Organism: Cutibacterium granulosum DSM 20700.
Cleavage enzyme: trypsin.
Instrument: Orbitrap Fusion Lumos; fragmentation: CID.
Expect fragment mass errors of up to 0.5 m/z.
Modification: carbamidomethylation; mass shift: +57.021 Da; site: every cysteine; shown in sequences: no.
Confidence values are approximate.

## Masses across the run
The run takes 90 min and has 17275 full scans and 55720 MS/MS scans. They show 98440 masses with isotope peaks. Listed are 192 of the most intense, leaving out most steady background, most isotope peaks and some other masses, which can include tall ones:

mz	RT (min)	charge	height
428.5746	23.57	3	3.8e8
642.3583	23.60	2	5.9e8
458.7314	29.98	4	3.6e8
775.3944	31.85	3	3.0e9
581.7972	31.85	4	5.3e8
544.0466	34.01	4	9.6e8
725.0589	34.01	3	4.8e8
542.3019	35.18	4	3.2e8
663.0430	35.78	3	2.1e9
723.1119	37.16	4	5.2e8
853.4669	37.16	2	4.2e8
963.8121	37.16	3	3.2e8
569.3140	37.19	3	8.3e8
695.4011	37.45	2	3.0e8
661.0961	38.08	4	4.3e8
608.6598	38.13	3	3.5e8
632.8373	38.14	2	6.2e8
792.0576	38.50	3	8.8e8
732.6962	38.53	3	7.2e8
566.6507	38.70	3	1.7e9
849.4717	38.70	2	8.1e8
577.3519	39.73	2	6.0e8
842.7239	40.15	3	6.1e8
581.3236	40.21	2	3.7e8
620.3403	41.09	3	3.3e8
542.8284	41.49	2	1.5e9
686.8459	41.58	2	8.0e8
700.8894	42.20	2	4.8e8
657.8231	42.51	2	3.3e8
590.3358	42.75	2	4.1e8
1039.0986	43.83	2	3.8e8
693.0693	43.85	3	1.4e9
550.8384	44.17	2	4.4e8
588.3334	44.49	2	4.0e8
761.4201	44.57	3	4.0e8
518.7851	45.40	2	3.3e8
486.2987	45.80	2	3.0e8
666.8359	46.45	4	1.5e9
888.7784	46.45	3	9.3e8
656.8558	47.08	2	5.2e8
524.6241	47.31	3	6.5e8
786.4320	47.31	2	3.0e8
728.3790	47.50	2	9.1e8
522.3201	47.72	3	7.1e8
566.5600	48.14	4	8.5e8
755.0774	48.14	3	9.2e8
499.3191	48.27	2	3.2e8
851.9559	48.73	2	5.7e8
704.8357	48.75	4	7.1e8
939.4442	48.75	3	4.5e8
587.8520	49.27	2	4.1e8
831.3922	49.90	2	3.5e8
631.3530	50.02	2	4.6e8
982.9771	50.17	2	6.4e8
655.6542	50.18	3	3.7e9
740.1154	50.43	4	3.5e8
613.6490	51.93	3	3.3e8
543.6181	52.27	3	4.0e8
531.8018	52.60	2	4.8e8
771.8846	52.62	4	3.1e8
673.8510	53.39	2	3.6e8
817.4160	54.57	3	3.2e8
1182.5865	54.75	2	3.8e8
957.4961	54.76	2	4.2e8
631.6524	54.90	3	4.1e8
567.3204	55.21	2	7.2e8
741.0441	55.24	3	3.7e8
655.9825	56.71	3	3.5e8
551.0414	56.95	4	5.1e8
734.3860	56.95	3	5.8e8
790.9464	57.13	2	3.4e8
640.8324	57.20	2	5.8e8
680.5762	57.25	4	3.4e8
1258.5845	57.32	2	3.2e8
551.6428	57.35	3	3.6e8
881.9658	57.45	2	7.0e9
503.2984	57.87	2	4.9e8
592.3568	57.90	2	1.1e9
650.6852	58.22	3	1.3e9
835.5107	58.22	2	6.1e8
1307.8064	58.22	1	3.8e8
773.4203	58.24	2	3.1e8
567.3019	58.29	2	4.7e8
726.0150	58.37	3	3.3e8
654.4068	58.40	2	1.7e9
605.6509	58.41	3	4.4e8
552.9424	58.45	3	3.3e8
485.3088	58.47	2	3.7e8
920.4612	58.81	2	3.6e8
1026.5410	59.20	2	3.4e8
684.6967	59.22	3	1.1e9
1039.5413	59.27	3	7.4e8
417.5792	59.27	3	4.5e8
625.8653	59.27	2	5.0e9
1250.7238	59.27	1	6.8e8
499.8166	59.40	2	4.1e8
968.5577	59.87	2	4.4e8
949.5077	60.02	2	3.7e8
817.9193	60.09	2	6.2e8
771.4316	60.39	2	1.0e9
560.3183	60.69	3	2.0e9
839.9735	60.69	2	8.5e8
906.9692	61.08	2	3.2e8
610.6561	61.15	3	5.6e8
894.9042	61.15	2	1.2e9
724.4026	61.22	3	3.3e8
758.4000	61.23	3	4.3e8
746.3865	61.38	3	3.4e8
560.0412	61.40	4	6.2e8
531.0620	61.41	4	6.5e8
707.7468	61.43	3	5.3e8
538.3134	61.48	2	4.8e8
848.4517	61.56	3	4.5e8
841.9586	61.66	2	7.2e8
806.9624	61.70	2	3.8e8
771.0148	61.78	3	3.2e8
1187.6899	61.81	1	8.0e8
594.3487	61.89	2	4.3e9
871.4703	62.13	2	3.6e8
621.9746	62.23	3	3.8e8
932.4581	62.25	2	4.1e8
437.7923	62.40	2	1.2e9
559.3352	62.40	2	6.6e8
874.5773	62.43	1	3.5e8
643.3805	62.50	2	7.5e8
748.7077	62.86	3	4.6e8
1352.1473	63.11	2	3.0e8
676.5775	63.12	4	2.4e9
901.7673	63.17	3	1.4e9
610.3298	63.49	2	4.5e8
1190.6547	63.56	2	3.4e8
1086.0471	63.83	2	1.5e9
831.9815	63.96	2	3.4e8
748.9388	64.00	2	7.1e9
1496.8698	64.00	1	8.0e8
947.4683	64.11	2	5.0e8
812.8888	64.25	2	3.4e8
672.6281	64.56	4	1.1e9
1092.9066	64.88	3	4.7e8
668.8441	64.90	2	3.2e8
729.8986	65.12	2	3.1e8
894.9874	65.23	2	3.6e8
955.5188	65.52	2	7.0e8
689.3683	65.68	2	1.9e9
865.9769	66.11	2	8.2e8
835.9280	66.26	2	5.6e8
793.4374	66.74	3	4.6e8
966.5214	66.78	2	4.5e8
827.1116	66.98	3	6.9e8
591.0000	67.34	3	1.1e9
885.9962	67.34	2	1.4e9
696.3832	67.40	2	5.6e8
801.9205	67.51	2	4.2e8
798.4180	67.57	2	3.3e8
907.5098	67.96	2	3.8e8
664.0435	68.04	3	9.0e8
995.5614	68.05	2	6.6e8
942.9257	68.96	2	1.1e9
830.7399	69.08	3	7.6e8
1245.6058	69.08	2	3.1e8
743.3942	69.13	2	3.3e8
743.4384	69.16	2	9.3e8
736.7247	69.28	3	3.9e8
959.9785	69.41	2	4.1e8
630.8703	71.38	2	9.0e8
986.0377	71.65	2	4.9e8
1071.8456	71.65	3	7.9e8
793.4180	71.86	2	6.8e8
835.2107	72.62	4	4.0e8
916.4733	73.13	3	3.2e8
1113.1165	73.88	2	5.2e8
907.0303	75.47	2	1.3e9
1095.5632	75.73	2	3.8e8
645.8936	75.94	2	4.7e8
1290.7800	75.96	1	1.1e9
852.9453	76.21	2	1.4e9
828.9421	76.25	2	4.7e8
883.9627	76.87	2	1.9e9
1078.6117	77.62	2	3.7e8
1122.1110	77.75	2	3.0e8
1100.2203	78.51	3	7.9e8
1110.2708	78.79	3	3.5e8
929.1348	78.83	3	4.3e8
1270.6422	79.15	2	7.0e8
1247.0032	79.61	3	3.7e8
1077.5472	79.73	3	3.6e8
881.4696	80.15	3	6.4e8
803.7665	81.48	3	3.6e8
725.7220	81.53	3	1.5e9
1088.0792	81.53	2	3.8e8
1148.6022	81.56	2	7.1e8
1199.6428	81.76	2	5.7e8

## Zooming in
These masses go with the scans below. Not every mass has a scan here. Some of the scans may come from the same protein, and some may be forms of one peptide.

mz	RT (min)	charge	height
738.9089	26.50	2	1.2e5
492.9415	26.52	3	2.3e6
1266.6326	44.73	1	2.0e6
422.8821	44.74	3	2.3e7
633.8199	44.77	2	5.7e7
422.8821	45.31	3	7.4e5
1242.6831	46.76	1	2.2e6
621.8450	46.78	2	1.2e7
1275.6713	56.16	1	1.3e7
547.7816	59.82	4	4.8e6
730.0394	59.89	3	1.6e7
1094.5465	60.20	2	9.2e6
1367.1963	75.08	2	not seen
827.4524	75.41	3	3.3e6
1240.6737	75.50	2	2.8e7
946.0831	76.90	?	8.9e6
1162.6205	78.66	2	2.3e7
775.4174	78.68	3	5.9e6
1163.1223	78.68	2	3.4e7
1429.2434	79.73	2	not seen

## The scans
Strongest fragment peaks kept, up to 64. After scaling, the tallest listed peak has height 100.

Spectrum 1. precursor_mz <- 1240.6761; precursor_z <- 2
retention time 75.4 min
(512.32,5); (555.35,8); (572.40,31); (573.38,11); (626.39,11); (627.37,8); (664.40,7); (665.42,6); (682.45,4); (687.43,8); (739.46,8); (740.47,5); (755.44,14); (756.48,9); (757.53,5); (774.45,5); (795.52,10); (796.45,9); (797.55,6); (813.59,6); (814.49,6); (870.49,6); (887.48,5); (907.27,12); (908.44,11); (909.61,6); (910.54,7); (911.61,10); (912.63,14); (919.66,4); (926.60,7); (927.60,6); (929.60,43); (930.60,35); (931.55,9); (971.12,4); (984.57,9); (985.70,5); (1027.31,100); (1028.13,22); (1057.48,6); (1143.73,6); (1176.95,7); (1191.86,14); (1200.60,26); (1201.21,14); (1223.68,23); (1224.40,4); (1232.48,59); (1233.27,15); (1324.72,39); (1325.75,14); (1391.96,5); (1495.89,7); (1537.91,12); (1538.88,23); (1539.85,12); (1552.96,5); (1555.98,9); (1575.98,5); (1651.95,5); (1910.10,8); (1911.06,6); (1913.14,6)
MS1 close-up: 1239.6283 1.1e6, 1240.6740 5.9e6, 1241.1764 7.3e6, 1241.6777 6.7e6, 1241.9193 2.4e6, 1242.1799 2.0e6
Assignments:
| m/z | ion |
|---|---|
| 555.35 | y4-NH3 |
| 572.40 | y4 |
| 573.38 | y4 13C |
| 682.45 | b7-H2O |
| 687.43 | y5 |
| 795.52 | b8-H2O |
| 813.59 | b8 |
| 910.54 | y16-H2O++ |
| 911.61 | y7-H2O |
| 912.63 | y7-NH3 |
| 919.66 | y16++ |
| 926.60 | b9 |
| 929.60 | y7 |
| 1143.73 | y9 |
| 1232.48 | parent-NH3++ |
| 1537.91 | y13-NH3 |
Match: EALDLTGLLPSQVVDIEDQLRR, probability 0.90

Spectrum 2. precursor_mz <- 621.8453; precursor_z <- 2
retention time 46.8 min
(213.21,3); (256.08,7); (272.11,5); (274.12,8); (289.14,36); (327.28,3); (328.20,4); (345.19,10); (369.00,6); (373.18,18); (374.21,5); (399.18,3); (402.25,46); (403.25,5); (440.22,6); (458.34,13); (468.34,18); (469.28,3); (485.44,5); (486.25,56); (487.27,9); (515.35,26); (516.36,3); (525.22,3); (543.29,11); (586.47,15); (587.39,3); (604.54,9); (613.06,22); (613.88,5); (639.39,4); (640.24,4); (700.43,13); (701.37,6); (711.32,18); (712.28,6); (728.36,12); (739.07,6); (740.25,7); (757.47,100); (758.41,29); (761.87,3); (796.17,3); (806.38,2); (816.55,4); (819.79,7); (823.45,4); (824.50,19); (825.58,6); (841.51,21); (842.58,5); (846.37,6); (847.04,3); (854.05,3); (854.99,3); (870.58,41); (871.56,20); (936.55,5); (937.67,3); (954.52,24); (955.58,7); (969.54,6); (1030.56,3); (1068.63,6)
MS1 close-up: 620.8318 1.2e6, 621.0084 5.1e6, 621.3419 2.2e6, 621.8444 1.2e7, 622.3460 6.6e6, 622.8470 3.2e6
Assignments:
| m/z | ion |
|---|---|
| 256.08 | b3-H2O |
| 272.11 | y2-NH3 |
| 274.12 | b3 |
| 289.14 | y2 |
| 345.19 | a4 |
| 373.18 | b4 |
| 374.21 | b4 13C |
| 402.25 | y3 |
| 403.25 | y3 13C |
| 458.34 | a5 |
| 468.34 | b5-H2O |
| 485.44 | y9++ |
| 486.25 | b5 |
| 487.27 | b5 13C |
| 515.35 | y4 |
| 516.36 | y4 13C |
| 525.22 | b6-H2O |
| 543.29 | b6 |
| 586.47 | y5 |
| 587.39 | y5 13C |
| 613.06 | parent-H2O++ |
| 639.39 | b7-H2O |
| 640.24 | b7-NH3 |
| 700.43 | y6 |
| 701.37 | y6 13C |
| 711.32 | b8-NH3 |
| 712.28 | b8-NH3 13C |
| 728.36 | b8 |
| 757.47 | y7 |
| 758.41 | y7 13C |
| 823.45 | b9-H2O |
| 824.50 | b9-NH3 |
| 825.58 | b9-NH3 13C |
| 841.51 | b9 |
| 842.58 | b9 13C |
| 870.58 | y8 |
| 871.56 | y8 13C |
| 936.55 | b10-H2O |
| 937.67 | b10-H2O 13C |
| 954.52 | b10 |
| 955.58 | b10 13C |
| 969.54 | y9 |
| 1068.63 | b11 |
Match: GTDVLGNALINR, probability 0.99

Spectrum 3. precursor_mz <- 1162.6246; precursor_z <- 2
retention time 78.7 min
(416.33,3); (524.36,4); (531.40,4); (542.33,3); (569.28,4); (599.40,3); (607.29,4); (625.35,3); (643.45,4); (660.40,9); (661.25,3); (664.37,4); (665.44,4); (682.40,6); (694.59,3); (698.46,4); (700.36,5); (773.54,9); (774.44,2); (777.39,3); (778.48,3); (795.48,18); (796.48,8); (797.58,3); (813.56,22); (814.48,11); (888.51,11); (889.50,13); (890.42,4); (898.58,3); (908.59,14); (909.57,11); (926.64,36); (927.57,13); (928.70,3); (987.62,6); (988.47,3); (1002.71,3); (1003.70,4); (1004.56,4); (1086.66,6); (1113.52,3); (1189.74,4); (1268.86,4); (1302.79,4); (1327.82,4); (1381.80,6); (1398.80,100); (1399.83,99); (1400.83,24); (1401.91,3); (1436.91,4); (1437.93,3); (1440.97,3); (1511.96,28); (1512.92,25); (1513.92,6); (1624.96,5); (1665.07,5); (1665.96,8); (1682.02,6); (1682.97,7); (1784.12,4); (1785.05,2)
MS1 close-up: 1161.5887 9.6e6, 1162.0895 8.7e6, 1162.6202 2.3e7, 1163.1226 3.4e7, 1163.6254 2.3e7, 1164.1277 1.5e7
Relative to scan 1, the neutral mass is about 156.10 Da lighter. Shared peaks include that scan's b8 and b9. Moved by the same mass: scan 1's y4 to 416.33 (y3 here), y5 to 531.40 (y4 here), y7 to 773.54 (y6 here), y9 to 987.62 (y8 here).
Assignments:
| m/z | ion |
|---|---|
| 416.33 | y3 |
| 524.36 | b5-H2O |
| 531.40 | y4 |
| 542.33 | b5 |
| 625.35 | b6-H2O |
| 660.40 | y5 |
| 661.25 | y5 13C |
| 682.40 | b7-H2O |
| 700.36 | b7 |
| 773.54 | y6 |
| 774.44 | y6 13C |
| 795.48 | b8-H2O |
| 813.56 | b8 |
| 814.48 | b8 13C |
| 888.51 | y7 |
| 898.58 | a9 |
| 908.59 | b9-H2O |
| 926.64 | b9 |
| 927.57 | b9 13C |
| 987.62 | y8 |
| 988.47 | y8 13C |
| 1086.66 | y9 |
| 1381.80 | y12-NH3 |
| 1398.80 | y12 |
| 1399.83 | y12 13C |
| 1436.91 | b14 |
| 1437.93 | b14 13C |
| 1511.96 | y13 |
| 1512.92 | y13 13C |
| 1624.96 | y14 |
| 1682.02 | y15 |
| 1682.97 | y15 13C |
Match: EALDLTGLLPSQVVDIEDQLR, probability 0.99

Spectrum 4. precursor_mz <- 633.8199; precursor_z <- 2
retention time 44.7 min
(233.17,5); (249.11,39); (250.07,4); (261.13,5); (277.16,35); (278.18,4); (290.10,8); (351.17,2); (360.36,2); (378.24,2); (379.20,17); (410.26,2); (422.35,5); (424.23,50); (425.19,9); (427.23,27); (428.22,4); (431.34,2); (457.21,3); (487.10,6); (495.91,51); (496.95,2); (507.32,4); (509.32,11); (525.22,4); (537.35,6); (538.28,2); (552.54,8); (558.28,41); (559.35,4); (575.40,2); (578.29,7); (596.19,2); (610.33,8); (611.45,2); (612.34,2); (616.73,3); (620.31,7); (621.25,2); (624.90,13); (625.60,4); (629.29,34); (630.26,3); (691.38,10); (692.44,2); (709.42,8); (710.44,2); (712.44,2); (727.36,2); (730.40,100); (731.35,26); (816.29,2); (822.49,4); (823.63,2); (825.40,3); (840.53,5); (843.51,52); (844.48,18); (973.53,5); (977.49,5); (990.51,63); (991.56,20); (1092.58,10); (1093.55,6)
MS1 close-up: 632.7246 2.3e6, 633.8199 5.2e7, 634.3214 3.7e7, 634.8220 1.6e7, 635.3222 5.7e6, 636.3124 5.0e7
Assignments:
| m/z | ion |
|---|---|
| 249.11 | a2 |
| 277.16 | b2 |
| 290.10 | y2 |
| 410.26 | y3-NH3 |
| 422.35 | y7++ |
| 424.23 | b3 |
| 425.19 | b3 13C |
| 427.23 | y3 |
| 428.22 | y3 13C |
| 495.91 | y8++ |
| 509.32 | a4 |
| 537.35 | b4 |
| 538.28 | b4 13C |
| 552.54 | y9++ |
| 558.28 | y4 |
| 559.35 | y4 13C |
| 610.33 | a5 |
| 612.34 | y5-NH3 |
| 620.31 | b5-H2O |
| 621.25 | b5-H2O 13C |
| 624.90 | parent-H2O++ |
| 629.29 | y5 |
| 630.26 | y5 13C |
| 691.38 | b6-H2O |
| 709.42 | b6 |
| 710.44 | b6 13C |
| 712.44 | y6-H2O |
| 730.40 | y6 |
| 731.35 | y6 13C |
| 822.49 | b7-H2O |
| 823.63 | b7-H2O 13C |
| 825.40 | y7-H2O |
| 840.53 | b7 |
| 843.51 | y7 |
| 844.48 | y7 13C |
| 973.53 | y8-NH3 |
| 977.49 | b8 |
| 990.51 | y8 |
| 991.56 | y8 13C |
| 1092.58 | b9 |
| 1093.55 | b9 13C |
Match: YLFLTAMHDR, probability 0.99

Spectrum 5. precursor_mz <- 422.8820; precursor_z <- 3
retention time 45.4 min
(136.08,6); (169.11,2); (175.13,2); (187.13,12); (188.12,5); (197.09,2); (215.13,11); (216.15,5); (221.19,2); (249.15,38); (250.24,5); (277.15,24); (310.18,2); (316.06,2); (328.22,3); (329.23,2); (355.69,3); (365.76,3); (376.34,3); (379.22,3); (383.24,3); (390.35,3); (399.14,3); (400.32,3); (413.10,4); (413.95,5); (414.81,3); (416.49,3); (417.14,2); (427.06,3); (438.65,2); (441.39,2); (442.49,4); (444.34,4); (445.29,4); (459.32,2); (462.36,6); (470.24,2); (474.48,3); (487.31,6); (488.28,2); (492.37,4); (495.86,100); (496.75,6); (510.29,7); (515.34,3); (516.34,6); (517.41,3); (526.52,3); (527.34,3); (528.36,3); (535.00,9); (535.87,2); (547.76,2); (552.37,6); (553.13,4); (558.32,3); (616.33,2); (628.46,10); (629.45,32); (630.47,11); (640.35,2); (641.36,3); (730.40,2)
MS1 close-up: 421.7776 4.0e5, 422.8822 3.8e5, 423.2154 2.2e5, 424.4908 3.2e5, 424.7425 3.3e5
Same neutral mass as scan 4, in a different charge state. The peaks in common include scan 4's b2, y4, y5, y6 and y8++.
Assignments:
| m/z | ion |
|---|---|
| 175.13 | y1 |
| 249.15 | a2 |
| 277.15 | b2 |
| 495.86 | y8++ |
| 558.32 | y4 |
| 629.45 | y5 |
| 630.47 | y5 13C |
| 730.40 | y6 |
Match: YLFLTAMHDR, probability 0.99

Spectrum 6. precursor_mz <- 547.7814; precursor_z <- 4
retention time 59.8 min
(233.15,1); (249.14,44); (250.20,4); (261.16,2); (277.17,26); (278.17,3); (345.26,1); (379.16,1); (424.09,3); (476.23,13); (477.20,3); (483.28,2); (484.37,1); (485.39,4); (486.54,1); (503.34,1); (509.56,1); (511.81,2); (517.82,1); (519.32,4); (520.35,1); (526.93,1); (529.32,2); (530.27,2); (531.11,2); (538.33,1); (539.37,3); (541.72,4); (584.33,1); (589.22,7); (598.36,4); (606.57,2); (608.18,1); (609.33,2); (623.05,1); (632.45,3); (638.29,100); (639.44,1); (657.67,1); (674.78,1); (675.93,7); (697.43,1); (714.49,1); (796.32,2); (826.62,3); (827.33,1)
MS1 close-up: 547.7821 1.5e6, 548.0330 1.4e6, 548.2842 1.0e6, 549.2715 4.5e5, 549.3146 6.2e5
Assignments:
| m/z | ion |
|---|---|
| 249.14 | a2 |
| 277.17 | b2 |
| 424.09 | b3 |
| 485.39 | y3 |
| 486.54 | y3 13C |
| 519.32 | b4-H2O |
| 520.35 | b4-H2O 13C |
| 589.22 | y14+++ |
| 598.36 | y4 |
| 638.29 | b5 or y15+++ |
| 675.93 | y16+++ |
Match: YLFLTAMHDRNEVLYFR, probability 0.99

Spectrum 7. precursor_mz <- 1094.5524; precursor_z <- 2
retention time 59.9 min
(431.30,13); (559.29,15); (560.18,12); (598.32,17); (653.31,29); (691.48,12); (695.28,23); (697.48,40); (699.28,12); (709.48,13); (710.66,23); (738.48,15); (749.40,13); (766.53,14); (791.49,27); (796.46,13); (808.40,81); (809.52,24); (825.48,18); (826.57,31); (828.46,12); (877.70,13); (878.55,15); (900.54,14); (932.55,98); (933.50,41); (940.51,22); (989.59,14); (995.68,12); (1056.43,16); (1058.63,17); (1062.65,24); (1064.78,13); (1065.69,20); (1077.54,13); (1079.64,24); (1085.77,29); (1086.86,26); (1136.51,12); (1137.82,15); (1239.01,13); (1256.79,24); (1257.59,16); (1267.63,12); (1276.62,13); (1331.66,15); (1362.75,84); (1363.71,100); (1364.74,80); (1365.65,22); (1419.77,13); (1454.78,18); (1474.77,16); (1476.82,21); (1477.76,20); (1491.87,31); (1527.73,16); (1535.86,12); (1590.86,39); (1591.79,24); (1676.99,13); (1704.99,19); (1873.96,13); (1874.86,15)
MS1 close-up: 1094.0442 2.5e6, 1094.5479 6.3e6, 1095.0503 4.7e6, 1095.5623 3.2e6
Assignments:
| m/z | ion |
|---|---|
| 598.32 | y4 |
| 691.48 | b6-H2O |
| 697.48 | y5 |
| 709.48 | b6 |
| 826.57 | y6 |
| 940.51 | y7 |
| 1079.64 | y8-NH3 |
| 1085.77 | parent-H2O++ |
| 1362.75 | b11 |
| 1474.77 | b12-NH3 |
| 1491.87 | b12 |
| 1590.86 | b13 |
| 1591.79 | b13 13C |
Match: YLFLTAMHDRNEVLYFR, probability 0.90

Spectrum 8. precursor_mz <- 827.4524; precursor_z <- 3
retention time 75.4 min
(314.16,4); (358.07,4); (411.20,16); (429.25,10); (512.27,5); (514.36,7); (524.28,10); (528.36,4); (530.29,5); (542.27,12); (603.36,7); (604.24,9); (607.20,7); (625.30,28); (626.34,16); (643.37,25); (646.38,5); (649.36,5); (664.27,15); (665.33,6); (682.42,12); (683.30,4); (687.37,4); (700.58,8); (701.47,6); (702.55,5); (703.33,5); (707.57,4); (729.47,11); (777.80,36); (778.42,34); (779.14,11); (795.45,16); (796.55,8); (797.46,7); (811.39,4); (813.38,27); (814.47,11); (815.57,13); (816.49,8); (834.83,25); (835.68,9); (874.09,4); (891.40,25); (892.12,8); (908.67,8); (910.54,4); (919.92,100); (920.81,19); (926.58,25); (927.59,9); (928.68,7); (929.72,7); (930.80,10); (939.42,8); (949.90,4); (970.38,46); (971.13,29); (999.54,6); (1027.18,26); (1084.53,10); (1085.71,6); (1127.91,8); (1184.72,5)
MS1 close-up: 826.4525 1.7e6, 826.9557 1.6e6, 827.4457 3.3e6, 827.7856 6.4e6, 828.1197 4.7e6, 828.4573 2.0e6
Same neutral mass as scan 1, at another charge and at about the same time. Recurring here: that scan's b8, b9, y5 and y16++.
Assignments:
| m/z | ion |
|---|---|
| 411.20 | b4-H2O |
| 429.25 | b4 |
| 524.28 | b5-H2O |
| 542.27 | b5 |
| 625.30 | b6-H2O |
| 643.37 | b6 |
| 682.42 | b7-H2O |
| 683.30 | b7-H2O 13C |
| 687.37 | y5 |
| 729.47 | y12++ |
| 777.80 | y13++ |
| 795.45 | b8-H2O |
| 796.55 | b8-H2O 13C |
| 813.38 | b8 |
| 814.47 | b8 13C |
| 834.83 | y14++ |
| 891.40 | y15++ |
| 908.67 | b9-H2O |
| 919.92 | y16++ |
| 926.58 | b9 |
| 927.59 | b9 13C |
| 970.38 | y17++ |
| 1084.53 | y19++ |
Match: EALDLTGLLPSQVVDIEDQLRR, probability 0.99

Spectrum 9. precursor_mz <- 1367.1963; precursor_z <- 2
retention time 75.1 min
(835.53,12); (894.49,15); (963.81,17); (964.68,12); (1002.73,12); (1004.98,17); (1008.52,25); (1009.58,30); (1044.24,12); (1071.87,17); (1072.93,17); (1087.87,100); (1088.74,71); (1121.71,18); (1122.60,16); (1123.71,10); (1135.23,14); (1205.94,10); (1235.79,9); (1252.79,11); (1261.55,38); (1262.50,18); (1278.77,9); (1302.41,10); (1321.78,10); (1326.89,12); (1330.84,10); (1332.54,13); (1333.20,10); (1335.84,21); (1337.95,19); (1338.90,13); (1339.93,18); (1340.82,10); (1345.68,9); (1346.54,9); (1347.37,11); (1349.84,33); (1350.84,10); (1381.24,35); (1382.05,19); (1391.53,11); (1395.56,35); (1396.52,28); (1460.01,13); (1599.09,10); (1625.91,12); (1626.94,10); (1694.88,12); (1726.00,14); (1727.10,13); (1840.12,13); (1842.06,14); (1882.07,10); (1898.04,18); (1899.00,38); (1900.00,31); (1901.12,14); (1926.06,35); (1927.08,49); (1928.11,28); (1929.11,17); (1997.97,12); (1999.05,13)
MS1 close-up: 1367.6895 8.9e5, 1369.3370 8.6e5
Assignments:
| m/z | ion |
|---|---|
| 835.53 | b8 |
| 894.49 | y8 |
| 1008.52 | y9 |
| 1121.71 | y10 |
| 1122.60 | y10 13C |
| 1261.55 | y23++ |
| 1625.91 | y14 |
| 1626.94 | y14 13C |
| 1726.00 | b16 |
| 1727.10 | b16 13C |
| 1840.12 | b17 |
| 1842.06 | y16 |
| 1899.00 | y17 |
| 1900.00 | y17 13C |
| 1997.97 | y18 |
| 1999.05 | y18 13C |
Match: VLPVVLDVGTDN(+0.98)M(+15.99)ELLNDDGYLGVR, probability 0.55 / VLPVVLDVGTDNM(+15.99)ELLN(+0.98)DDGYLGVR, probability 0.25
Too few site-determining ions to place the modification firmly.

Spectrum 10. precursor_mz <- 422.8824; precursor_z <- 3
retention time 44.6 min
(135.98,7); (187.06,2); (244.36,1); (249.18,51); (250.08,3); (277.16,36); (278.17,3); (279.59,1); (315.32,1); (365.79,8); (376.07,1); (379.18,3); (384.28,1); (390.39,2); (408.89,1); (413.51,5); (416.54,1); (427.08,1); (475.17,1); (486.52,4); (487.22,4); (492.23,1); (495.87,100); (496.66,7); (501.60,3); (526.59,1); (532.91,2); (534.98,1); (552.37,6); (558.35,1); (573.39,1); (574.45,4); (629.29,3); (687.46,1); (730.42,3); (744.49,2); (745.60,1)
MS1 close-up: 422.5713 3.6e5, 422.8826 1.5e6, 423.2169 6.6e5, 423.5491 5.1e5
Same neutral mass as scan 4, in a different charge state and at about the same time. Recurring here: that scan's b2, y5, y6, y8++ and y9++.
Assignments:
| m/z | ion |
|---|---|
| 249.18 | a2 |
| 277.16 | b2 |
| 365.79 | y6++ |
| 495.87 | y8++ |
| 552.37 | y9++ |
| 629.29 | y5 |
| 730.42 | y6 |
Match: YLFLTAMHDR, probability 0.99

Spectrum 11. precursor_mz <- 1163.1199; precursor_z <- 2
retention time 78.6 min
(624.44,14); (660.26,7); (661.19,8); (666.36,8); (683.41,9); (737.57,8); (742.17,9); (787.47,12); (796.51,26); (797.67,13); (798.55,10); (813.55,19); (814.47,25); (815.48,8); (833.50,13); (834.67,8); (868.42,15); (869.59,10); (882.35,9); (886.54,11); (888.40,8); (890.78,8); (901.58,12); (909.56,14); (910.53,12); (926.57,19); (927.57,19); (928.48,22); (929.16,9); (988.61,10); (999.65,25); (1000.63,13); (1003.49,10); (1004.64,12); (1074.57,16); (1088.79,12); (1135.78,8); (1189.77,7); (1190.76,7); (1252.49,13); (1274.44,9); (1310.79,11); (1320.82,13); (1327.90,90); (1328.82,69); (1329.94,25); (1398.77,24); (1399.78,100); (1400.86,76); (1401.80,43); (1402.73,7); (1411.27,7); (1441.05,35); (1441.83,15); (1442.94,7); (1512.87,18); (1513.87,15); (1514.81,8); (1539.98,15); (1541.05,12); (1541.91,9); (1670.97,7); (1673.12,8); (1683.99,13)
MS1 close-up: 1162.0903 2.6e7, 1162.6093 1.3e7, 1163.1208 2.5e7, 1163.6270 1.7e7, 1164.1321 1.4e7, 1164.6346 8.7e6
Assignments:
| m/z | ion |
|---|---|
| 660.26 | y5 |
| 813.55 | b8 |
| 888.40 | y7 |
| 926.57 | b9 |
| 1320.82 | b13-H2O |
| 1399.78 | y12 |
| 1400.86 | y12 13C |
| 1512.87 | y13 |
| 1513.87 | y13 13C |
Match: EALDLTGLLPSQ(+0.98)VVDIEDQLR, probability 0.45 / EALDLTGLLPSQVVDIEDQ(+0.98)LR, probability 0.05
Too few site-determining ions to place the modification firmly.

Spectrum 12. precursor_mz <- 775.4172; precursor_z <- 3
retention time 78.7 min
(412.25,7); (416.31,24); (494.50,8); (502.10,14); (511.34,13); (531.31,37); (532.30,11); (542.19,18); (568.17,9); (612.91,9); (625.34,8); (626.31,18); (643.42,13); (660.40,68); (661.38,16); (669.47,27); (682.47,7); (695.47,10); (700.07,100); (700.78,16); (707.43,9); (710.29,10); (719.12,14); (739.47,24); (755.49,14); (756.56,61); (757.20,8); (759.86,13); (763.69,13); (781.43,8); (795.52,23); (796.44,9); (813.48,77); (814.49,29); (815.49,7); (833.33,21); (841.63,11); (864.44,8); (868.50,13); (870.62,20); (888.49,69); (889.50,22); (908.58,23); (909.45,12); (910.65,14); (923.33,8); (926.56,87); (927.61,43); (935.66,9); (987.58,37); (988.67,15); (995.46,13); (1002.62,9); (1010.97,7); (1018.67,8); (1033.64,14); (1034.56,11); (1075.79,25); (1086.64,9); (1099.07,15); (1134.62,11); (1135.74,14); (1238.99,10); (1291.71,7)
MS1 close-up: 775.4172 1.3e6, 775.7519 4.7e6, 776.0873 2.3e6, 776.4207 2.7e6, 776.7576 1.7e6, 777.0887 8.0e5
The same neutral mass as scan 3, at another charge and at about the same time. The peaks in common include scan 3's b8, b9, y3, y4, y5, y7, y8 and y9.
Assignments:
| m/z | ion |
|---|---|
| 412.25 | b4-NH3 |
| 416.31 | y3 |
| 494.50 | y8++ |
| 531.31 | y4 |
| 532.30 | y4 13C |
| 625.34 | b6-H2O |
| 660.40 | y5 |
| 661.38 | y5 13C |
| 669.47 | b13++ |
| 682.47 | b7-H2O |
| 700.07 | y12++ |
| 719.12 | b14++ |
| 755.49 | y6-H2O |
| 756.56 | y13++ |
| 795.52 | b8-H2O |
| 796.44 | b8-H2O 13C |
| 813.48 | b8 |
| 814.49 | b8 13C |
| 841.63 | y15++ |
| 888.49 | y7 |
| 889.50 | y7 13C |
| 908.58 | b9-H2O |
| 909.45 | b9-H2O 13C |
| 926.56 | b9 |
| 927.61 | b9 13C |
| 987.58 | y8 |
| 988.67 | y8 13C |
| 1075.79 | b20++ |
| 1086.64 | y9 |
Match: EALDLTGLLPSQVVDIEDQLR, probability 0.99

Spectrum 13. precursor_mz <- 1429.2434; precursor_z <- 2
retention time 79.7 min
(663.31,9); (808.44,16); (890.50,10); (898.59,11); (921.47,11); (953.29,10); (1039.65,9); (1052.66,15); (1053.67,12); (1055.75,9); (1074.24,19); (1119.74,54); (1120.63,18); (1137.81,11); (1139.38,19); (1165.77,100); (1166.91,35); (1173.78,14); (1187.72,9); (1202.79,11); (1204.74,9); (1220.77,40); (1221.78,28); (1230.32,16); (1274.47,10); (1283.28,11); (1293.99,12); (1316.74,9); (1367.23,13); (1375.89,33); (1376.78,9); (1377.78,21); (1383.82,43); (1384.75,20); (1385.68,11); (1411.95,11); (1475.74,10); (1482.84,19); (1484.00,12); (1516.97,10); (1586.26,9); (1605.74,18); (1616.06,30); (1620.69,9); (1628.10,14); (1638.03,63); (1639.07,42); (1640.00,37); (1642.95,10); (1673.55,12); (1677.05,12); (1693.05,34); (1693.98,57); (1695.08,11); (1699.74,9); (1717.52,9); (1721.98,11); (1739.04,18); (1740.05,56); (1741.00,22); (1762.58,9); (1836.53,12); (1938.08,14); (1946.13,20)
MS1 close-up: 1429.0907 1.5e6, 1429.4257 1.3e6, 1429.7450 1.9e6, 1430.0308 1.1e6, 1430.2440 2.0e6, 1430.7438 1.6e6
Assignments:
| m/z | ion |
|---|---|
| 808.44 | y7 |
| 921.47 | y8 or b8 |
| 1052.66 | b9 |
| 1053.67 | b9 13C |
| 1119.74 | y10 |
| 1120.63 | y10 13C |
| 1137.81 | a10 |
| 1165.77 | b10 |
| 1166.91 | b10 13C |
| 1202.79 | y11-H2O |
| 1220.77 | y11 |
| 1221.78 | y11 13C |
| 1375.89 | b12 |
| 1376.78 | b12 13C |
| 1383.82 | y12 |
| 1384.75 | y12 13C |
| 1482.84 | y13 |
| 1484.00 | y13 13C |
| 1638.03 | b14 |
| 1639.07 | b14 13C |
| 1693.05 | y15 |
| 1739.04 | b15 |
Match: LLGEHIEEMLPIVYTPTIGQAIEQY, probability 0.90

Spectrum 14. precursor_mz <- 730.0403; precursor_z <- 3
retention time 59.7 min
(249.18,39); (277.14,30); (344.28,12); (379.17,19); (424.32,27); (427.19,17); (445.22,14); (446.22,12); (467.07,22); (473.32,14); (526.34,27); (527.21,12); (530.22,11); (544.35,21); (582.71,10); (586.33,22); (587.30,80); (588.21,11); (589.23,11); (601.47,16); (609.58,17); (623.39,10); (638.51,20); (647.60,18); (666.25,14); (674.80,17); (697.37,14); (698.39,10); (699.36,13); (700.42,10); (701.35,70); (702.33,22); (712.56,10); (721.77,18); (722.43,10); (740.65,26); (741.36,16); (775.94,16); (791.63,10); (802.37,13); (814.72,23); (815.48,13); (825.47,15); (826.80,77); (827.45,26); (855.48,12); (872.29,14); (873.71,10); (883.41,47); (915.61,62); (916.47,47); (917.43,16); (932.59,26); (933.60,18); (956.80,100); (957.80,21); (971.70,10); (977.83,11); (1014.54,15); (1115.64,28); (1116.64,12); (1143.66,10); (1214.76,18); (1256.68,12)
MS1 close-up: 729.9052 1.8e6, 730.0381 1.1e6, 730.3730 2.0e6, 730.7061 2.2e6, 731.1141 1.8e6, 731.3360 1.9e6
Same neutral mass as scan 6, at another charge and at about the same time. Shared peaks include scan 6's b2, b3 and y14+++.
Assignments:
| m/z | ion |
|---|---|
| 249.18 | a2 |
| 277.14 | b2 |
| 424.32 | b3 |
| 589.23 | y14+++ |
| 638.51 | b5 |
| 674.80 | y10++ |
| 697.37 | y5 |
| 740.65 | y11++ |
| 775.94 | y12++ |
| 826.80 | y13++ |
| 883.41 | y14++ |
| 956.80 | y15++ |
Match: YLFLTAMHDRNEVLYFR, probability 0.99

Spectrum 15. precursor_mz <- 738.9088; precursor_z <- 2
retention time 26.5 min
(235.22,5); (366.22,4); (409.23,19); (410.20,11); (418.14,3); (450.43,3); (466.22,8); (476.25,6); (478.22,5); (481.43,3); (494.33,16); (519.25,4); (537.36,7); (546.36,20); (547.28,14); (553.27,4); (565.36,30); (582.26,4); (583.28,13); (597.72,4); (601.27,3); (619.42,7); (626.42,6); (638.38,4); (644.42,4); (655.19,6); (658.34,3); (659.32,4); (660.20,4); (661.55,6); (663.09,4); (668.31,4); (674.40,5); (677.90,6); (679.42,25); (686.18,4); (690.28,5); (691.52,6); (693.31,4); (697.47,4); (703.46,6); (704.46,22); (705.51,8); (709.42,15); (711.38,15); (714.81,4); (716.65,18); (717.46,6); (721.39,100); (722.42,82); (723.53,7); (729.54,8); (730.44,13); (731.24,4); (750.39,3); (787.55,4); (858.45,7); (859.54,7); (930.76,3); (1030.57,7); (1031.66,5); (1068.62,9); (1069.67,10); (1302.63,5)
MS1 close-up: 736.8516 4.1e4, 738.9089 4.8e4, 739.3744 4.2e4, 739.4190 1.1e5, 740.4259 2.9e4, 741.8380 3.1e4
Assignments:
| m/z | ion |
|---|---|
| 409.23 | y3 |
| 546.36 | y4 |
| 583.28 | b12++ |
| 619.42 | b6 |
| 659.32 | y5 |
| 690.28 | b7 |
| 787.55 | y7 |
| 858.45 | y8 |
| 1030.57 | y10 |
| 1031.66 | y10 13C |
| 1068.62 | b11 |
| 1302.63 | b13 |
Match: LAVYTAAAGIHPHR, probability 0.99

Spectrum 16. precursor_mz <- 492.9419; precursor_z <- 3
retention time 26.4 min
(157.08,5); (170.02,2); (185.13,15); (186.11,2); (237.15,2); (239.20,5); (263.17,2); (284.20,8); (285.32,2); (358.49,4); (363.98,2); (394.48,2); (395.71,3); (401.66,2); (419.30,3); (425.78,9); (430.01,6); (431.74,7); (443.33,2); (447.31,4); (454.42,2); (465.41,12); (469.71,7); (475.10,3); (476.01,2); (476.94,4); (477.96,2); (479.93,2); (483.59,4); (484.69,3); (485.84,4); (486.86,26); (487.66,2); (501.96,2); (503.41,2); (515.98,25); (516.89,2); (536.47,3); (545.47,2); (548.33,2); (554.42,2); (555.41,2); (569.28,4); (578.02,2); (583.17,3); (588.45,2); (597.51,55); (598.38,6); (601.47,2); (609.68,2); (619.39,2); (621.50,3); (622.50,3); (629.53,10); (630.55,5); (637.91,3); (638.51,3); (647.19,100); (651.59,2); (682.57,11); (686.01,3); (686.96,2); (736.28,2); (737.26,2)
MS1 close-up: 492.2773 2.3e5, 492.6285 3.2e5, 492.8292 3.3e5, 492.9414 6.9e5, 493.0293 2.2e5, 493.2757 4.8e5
Assignments:
| m/z | ion |
|---|---|
| 185.13 | b2 |
| 284.20 | b3 |
| 425.78 | y12-H2O+++ |
| 447.31 | b4 |
| 465.41 | y9++ |
| 486.86 | parent-H2O+++ |
| 515.98 | y10++ |
| 548.33 | b5 |
| 597.51 | y11++ |
| 647.19 | y12++ |
| 682.57 | y13++ |
Match: LAVYTAAAGIHPHR, probability 0.99

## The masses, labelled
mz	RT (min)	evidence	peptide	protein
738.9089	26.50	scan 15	LAVYTAAAGIHPHR	Malolactic enzyme (A0A9X5R198)
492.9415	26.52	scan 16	LAVYTAAAGIHPHR	Malolactic enzyme (A0A9X5R198)
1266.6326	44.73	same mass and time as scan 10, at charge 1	YLFLTAMHDR	Malolactic enzyme (A0A9X5R198)
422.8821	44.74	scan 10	YLFLTAMHDR	Malolactic enzyme (A0A9X5R198)
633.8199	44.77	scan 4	YLFLTAMHDR	Malolactic enzyme (A0A9X5R198)
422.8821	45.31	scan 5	YLFLTAMHDR	Malolactic enzyme (A0A9X5R198)
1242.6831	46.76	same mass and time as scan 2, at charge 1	GTDVLGNALINR	Malolactic enzyme (A0A9X5R198)
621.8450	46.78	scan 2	GTDVLGNALINR	Malolactic enzyme (A0A9X5R198)
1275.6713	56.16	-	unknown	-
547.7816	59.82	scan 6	YLFLTAMHDRNEVLYFR	Malolactic enzyme (A0A9X5R198)
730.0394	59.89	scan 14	YLFLTAMHDRNEVLYFR	Malolactic enzyme (A0A9X5R198)
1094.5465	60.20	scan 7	YLFLTAMHDRNEVLYFR	Malolactic enzyme (A0A9X5R198)
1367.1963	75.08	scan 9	VLPVVLDVGTDN(+0.98)M(+15.99)ELLNDDGYLGVR (uncertain)	Malolactic enzyme (A0A9X5R198), if the peptide is right
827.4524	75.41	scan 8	EALDLTGLLPSQVVDIEDQLRR	Malolactic enzyme (A0A9X5R198)
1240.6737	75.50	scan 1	EALDLTGLLPSQVVDIEDQLRR	Malolactic enzyme (A0A9X5R198)
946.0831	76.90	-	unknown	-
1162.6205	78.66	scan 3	EALDLTGLLPSQVVDIEDQLR	Malolactic enzyme (A0A9X5R198)
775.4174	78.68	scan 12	EALDLTGLLPSQVVDIEDQLR	Malolactic enzyme (A0A9X5R198)
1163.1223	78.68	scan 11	EALDLTGLLPSQ(+0.98)VVDIEDQLR (only a guess)	Malolactic enzyme (A0A9X5R198), if the peptide is right
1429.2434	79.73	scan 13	LLGEHIEEMLPIVYTPTIGQAIEQY	Malolactic enzyme (A0A9X5R198)

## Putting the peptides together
- Scans 1, 2, 3, 4, 5, 6, 7, 8, 10, 12, 13, 14, 15 and 16: 7 peptides of Malolactic enzyme (L860_04915, A0A9X5R198). These scans cover residues 22-33, 43-64, 79-120 and 183-196 of its 568 residues. Scans 9 and 11 may belong here too.